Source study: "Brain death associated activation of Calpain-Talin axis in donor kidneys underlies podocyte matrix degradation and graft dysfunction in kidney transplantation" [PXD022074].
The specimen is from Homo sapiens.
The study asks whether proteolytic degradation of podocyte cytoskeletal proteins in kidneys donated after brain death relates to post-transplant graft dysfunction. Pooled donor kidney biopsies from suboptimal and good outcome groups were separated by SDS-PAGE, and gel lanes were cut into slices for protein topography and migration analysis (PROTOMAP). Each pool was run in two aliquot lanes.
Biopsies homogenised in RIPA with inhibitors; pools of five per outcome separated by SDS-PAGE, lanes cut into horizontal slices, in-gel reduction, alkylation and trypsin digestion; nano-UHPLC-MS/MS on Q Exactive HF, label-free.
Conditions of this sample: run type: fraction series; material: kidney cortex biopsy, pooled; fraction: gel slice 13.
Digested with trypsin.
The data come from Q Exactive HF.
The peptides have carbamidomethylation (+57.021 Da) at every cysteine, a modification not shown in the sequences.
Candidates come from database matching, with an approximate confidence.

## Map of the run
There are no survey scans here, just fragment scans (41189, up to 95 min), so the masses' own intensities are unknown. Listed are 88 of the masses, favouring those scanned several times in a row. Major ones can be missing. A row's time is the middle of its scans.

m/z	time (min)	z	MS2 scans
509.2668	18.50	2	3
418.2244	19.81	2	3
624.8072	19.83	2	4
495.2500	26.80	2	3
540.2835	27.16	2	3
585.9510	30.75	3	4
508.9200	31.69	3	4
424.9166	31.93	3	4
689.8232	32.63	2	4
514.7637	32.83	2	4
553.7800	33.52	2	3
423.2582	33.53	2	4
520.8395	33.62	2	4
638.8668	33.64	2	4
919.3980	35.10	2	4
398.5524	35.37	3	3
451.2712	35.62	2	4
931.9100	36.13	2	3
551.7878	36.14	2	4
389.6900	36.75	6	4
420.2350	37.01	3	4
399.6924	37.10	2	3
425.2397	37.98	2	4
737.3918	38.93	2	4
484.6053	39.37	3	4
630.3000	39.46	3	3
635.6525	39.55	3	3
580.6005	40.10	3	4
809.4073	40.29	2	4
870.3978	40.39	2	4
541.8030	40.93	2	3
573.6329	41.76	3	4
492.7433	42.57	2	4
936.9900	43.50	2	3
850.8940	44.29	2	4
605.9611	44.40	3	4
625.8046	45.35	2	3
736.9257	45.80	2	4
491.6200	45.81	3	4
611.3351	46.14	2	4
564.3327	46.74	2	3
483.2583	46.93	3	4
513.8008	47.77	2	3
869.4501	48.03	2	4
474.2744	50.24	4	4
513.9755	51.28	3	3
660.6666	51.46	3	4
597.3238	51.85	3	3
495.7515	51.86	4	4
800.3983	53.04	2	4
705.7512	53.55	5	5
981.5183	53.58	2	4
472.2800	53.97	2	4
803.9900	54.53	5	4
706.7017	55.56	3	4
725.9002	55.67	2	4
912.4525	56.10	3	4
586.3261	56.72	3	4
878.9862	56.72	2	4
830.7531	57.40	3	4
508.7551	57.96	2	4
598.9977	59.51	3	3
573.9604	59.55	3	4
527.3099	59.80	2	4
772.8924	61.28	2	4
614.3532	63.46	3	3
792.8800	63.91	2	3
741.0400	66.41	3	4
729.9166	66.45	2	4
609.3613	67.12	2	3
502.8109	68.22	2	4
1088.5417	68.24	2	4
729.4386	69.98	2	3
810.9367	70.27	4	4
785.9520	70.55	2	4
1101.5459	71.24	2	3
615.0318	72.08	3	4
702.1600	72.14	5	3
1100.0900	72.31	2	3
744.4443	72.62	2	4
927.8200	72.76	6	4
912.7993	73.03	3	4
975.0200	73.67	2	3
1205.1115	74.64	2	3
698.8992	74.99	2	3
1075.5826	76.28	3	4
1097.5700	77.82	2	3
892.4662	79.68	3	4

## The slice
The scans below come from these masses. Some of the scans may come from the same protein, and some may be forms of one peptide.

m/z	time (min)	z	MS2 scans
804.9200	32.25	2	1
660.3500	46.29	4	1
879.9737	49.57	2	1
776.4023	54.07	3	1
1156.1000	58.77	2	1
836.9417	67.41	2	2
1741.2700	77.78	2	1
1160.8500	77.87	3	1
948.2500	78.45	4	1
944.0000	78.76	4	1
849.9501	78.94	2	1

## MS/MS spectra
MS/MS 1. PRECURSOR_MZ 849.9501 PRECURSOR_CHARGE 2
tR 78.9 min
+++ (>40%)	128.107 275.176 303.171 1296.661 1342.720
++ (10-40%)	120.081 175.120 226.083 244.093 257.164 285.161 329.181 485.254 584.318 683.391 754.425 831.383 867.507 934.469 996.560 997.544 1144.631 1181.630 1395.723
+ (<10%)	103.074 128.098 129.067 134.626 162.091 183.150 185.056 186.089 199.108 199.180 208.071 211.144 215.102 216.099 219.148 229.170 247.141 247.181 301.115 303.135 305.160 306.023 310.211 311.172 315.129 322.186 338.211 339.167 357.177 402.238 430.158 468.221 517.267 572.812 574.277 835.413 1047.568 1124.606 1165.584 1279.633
Interpreted peaks: 175.120 (y1 +R), 835.413 (y6), 934.469 (y7 +V), 1047.568 (y8 +I), 1144.631 (y9 +P), 572.812 (y9++), 1342.720 (y11 +PT), 244.093 (b2 +(ac)-NS), 357.177 (b3 +L), 1395.723 (b12), 226.083 (b2-H2O), 339.167 (b3-H2O), 129.067 (a1), 216.099 (a2), 329.181 (a3), 310.211 (int(PIV))
Leading candidate: (ac)-NSLPTPIVTWLMER (confidence 80%); alternatively something else (confidence 20%)
Protein: Flavin-containing monooxygenase 1 (FMO1, Q01740), if the peptide is right

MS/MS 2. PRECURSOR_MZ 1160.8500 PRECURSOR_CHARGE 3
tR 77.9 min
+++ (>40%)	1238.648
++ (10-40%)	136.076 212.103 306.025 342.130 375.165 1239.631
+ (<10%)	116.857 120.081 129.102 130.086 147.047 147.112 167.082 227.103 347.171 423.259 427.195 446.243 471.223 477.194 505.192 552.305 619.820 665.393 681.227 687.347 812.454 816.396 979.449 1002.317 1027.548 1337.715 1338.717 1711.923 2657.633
Interpreted peaks: 147.112 (y1 +K), 423.259 (y3 +YL), 552.305 (y4 +E), 665.393 (y5 +L), 812.454 (y6 +F), 1027.548 (y8 +SQ), 1238.648 (y10 +PN), 619.820 (y10++), 1337.715 (y11 +V), 129.102 (y1-H2O), 130.086 (y1-NH3), 1002.317 (b8-H2O), 212.103 (int(PN)), 227.103 (int(PE)), 342.130 (int(PED)), 375.165 (int(YPN)), 427.195 (int(PNSQ)), 471.223 (int(PFPE)), 505.192 (int(PEDY)), 687.347 (int(PNSQFL)), 120.081 (imm F), 136.076 (imm Y), 1338.717 (y11 13C)
Leading candidate: EMSCYSDFPFPEDYPNYVPNSQFLEYLK at M+1 (confidence 80%); alternatively EMSCYSDFPFPEDYPN(deam)YVPNSQFLEYLK (confidence 5%)
Protein: Flavin-containing monooxygenase 1 (FMO1, Q01740)

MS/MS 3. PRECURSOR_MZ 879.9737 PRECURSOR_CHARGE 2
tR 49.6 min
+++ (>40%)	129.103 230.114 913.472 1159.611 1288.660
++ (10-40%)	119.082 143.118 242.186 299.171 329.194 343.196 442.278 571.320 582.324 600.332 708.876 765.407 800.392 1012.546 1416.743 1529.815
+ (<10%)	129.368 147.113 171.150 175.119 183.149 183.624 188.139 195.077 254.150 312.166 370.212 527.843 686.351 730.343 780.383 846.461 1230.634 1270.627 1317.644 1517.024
Interpreted peaks: 175.119 (y1 +R), 329.194 (y3 +PG), 442.278 (y4 +L), 571.320 (y5 +E), 686.351 (y6 +D), 800.392 (y7 +N), 913.472 (y8 +L), 1012.546 (y9 +V), 1159.611 (y10 +F), 1288.660 (y11 +E), 1416.743 (y12 +K), 708.876 (y12++), 1529.815 (y13 +L), 765.407 (y13++), 230.114 (b2 +TQ), 343.196 (b3 +L), 600.332 (b5 +KE), 846.461 (b7 +FV), 1317.644 (b11), 312.166 (y3-NH3), 1270.627 (y11-H2O), 582.324 (b5-H2O), 242.186 (int(LK))
Leading candidate: TQLKEFVLNDELPGR (confidence 99%)
Protein: Flavin-containing monooxygenase 1 (FMO1, Q01740)

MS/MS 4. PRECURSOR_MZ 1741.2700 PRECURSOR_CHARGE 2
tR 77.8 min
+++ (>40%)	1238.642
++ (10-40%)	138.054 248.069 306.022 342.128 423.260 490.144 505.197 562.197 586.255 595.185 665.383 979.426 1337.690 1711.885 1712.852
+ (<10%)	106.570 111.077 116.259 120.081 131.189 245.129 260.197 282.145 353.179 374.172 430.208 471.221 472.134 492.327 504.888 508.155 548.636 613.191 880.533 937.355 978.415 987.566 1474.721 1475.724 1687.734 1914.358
Interpreted peaks: 260.197 (y2 +LK), 423.260 (y3 +Y), 665.383 (y5 +LE), 1238.642 (y10), 1712.852 (y14), 508.155 (b4), 490.144 (b4-H2O), 342.128 (int(PED)), 374.172 (int(FPE)), 471.221 (int(PFPE)), 586.255 (int(PFPED)), 120.081 (imm F)
Leading candidate: EMSCYSDFPFPEDYPN(deam)YVPNSQFLEYLK at M+1 (confidence 45%); alternatively EMSCYSDFPFPEDYPNYVPNSQFLEYLK at M+2 (confidence 45%)
Protein: Flavin-containing monooxygenase 1 (FMO1, Q01740)

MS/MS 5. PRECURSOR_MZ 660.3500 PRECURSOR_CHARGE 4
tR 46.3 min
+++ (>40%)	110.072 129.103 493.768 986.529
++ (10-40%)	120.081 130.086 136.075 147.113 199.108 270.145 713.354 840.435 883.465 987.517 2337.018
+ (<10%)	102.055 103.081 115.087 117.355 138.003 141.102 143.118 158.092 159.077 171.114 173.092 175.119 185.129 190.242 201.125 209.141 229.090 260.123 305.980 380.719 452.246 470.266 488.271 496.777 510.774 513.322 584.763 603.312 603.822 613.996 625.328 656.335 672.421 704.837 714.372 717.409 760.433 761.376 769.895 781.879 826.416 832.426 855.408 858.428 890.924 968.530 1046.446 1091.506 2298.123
Interpreted peaks: 147.113 (y1 +K), 760.433 (y6), 380.719 (y6++), 986.529 (y8 +PE), 493.768 (y8++), 470.266 (b4), 510.774 (b8++), 603.312 (b10++ +AN), 713.354 (b12++ +YG), 769.895 (b13++ +L), 129.103 (y1-H2O), 130.086 (y1-NH3), 968.530 (y8-H2O), 704.837 (b12-NH3++), 761.376 (b13-NH3++), 143.118 (int(GL-CO)), 171.114 (int(GL)), 102.055 (imm E), 110.072 (imm H), 136.075 (imm Y)
Leading candidate: KINNWLNHANYGLIPEDRTQLK at M+1 (confidence 90%)
Protein: Flavin-containing monooxygenase 1 (FMO1, Q01740)

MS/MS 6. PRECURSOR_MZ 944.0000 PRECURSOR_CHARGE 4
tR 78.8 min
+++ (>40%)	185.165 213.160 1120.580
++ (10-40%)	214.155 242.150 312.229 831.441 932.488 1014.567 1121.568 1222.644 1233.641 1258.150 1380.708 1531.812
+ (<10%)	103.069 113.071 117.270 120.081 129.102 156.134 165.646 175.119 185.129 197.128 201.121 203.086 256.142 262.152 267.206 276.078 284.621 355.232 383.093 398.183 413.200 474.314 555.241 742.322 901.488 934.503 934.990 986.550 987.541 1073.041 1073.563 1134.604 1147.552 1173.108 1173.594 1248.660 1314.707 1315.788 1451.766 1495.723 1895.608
Interpreted peaks: 175.119 (y1 +R), 262.152 (y2 +S), 831.441 (y8), 932.488 (y9 +T), 1120.580 (y11 +ST), 1233.641 (y12 +L), 1380.708 (y13 +F), 1173.108 (y22++), 1222.644 (y23++ +V), 1258.150 (y24++ +A), 1314.707 (y25++ +I), 213.160 (b2 +VL), 312.229 (b3 +V), 185.165 (a2), 185.129 (int(IA)), 201.121 (int(LS)), 120.081 (imm F)
Leading candidate: VLVIGMGNSGTDIAVEASHLAEKVFLSTTGGGWVISR at M+1 (confidence 75%); alternatively VLVIGMGN(deam)SGTDIAVEASHLAEKVFLSTTGGGWVISR (confidence 15%)
Protein: Flavin-containing monooxygenase 1 (FMO1, Q01740)

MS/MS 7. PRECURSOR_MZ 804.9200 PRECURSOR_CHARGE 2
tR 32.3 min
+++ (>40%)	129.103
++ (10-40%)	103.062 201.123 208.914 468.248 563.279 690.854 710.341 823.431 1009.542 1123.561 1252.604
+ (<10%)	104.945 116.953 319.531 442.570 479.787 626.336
Interpreted peaks: 563.279 (y5), 710.341 (y6 +F), 823.431 (y7 +I), 1009.542 (y9 +SV), 1123.561 (y10 +N), 1252.604 (y11 +E), 690.854 (y12++ +K), 129.103 (y1-H2O), 468.248 (b4-H2O), 201.123 (a2)
Leading candidate: EVKENSVIFNNTSK (confidence 90%)
Protein: Flavin-containing monooxygenase 1 (FMO1, Q01740)

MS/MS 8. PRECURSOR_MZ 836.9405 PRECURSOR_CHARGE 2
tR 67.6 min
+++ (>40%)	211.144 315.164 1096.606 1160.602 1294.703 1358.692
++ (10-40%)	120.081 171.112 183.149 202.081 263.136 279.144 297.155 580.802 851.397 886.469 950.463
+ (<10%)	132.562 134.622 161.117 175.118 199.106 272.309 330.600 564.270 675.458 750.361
Interpreted peaks: 175.118 (y1 +R), 564.270 (y4 +LM(ox)E), 750.361 (y5 +W), 851.397 (y6 +T), 950.463 (y7 +V), 1160.602 (y9 +PI), 580.802 (y9++), 1358.692 (y11 +PT), 202.081 (b2 +NS), 315.164 (b3 +L), 886.469 (y7-CH4SO), 1096.606 (y9-CH4SO), 1294.703 (y11-CH4SO), 297.155 (b3-H2O), 171.112 (int(PT-CO)), 183.149 (int(LP-CO)), 199.106 (int(PT)), 211.144 (int(LP))
Leading candidate: NSLPTPIVTWLM(ox)ER (confidence 99%)
Protein: Flavin-containing monooxygenase 1 (FMO1, Q01740)

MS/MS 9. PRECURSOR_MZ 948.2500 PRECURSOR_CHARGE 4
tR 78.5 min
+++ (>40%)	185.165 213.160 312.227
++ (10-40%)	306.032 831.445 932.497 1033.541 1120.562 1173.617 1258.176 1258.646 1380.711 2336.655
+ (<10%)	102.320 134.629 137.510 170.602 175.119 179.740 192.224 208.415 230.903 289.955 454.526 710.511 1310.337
Interpreted peaks: 175.119 (y1 +R), 831.445 (y8), 932.497 (y9 +T), 1033.541 (y10 +T), 1120.562 (y11 +S), 1380.711 (y13 +FL), 1258.176 (y24++), 213.160 (b2 +VL), 312.227 (b3 +V), 185.165 (a2)
Leading candidate: VLVIGM(ox)GNSGTDIAVEASHLAEKVFLSTTGGGWVISR at M+2 (confidence 75%); alternatively VLVIGM(ox)GN(deam)SGTDIAVEASHLAEKVFLSTTGGGWVISR at M+1 (confidence 10%)
Protein: Flavin-containing monooxygenase 1 (FMO1, Q01740)

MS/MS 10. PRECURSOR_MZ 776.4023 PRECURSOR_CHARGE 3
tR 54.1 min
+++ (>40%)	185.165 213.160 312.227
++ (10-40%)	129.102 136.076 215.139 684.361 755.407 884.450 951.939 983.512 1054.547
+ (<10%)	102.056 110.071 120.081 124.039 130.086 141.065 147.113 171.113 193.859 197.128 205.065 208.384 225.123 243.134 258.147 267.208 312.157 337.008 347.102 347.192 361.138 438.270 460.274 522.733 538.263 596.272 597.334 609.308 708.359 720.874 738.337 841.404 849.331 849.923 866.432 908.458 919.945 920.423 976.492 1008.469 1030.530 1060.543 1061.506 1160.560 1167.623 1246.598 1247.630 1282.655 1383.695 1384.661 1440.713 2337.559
Interpreted peaks: 147.113 (y1 +K), 347.192 (y3 +AE), 460.274 (y4 +L), 597.334 (y5 +H), 684.361 (y6 +S), 755.407 (y7 +A), 884.450 (y8 +E), 983.512 (y9 +V), 1054.547 (y10 +A), 1167.623 (y11 +I), 1282.655 (y12 +D), 1383.695 (y13 +T), 1440.713 (y14 +G), 720.874 (y14++), 849.923 (y17++ +GNS), 951.939 (y19++ +GM(ox)), 1008.469 (y20++ +I), 213.160 (b2 +VL), 312.227 (b3 +V), 1160.560 (b12), 129.102 (y1-H2O), 130.086 (y1-NH3), 258.147 (y2-H2O), 866.432 (y8-H2O), 841.404 (y17-NH3++), 919.945 (y19-CH4SO++), 976.492 (y20-CH4SO++), 185.165 (a2), 171.113 (int(IG)), 205.065 (int(GM(ox))), 102.056 (imm E), 110.071 (imm H)
Leading candidate: VLVIGM(ox)GNSGTDIAVEASHLAEK (confidence 99%)
Protein: Flavin-containing monooxygenase 1 (FMO1, Q01740)

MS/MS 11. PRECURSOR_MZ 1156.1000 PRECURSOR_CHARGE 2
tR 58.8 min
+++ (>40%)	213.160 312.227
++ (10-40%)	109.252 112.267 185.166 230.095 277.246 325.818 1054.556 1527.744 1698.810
Relative to scan 10, this peptide measures about 16.00 Da lighter. Recurring here: scan 10's b2, b3 and y10.
Interpreted peaks: 1054.556 (y10), 1527.744 (y15), 1698.810 (y17 +GN), 213.160 (b2 +VL), 312.227 (b3 +V), 185.166 (a2)
Leading candidate: VLVIGMGNSGTDIAVEASHLAEK (confidence 60%); alternatively something else (confidence 40%)
Protein: Flavin-containing monooxygenase 1 (FMO1, Q01740), if the peptide is right

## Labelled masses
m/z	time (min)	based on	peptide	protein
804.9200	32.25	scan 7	EVKENSVIFNNTSK	FMO1
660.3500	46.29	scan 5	KINNWLNHANYGLIPEDRTQLK at M+1	FMO1
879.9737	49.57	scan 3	TQLKEFVLNDELPGR	FMO1
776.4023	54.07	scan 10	VLVIGM(ox)GNSGTDIAVEASHLAEK	FMO1
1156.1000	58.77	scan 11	VLVIGMGNSGTDIAVEASHLAEK (uncertain)	FMO1, if the peptide is right
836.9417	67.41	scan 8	NSLPTPIVTWLM(ox)ER	FMO1
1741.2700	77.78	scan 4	EMSCYSDFPFPEDYPN(deam)YVPNSQFLEYLK at M+1 (uncertain)	FMO1
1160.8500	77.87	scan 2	EMSCYSDFPFPEDYPNYVPNSQFLEYLK at M+1 (uncertain)	FMO1
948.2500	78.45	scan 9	VLVIGM(ox)GNSGTDIAVEASHLAEKVFLSTTGGGWVISR at M+2 (uncertain)	FMO1
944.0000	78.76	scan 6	VLVIGMGNSGTDIAVEASHLAEKVFLSTTGGGWVISR at M+1 (uncertain)	FMO1
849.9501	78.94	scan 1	(ac)-NSLPTPIVTWLMER (uncertain)	FMO1, if the peptide is right

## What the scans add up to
- Scans 2, 3, 4, 5, 6, 7, 8, 9 and 10: 7 peptides of Flavin-containing monooxygenase 1 (FMO1, Q01740). These scans cover residues 65-92, 187-223, 245-291 and 305-318 of its 532 residues. Scans 1 and 11 may belong here too.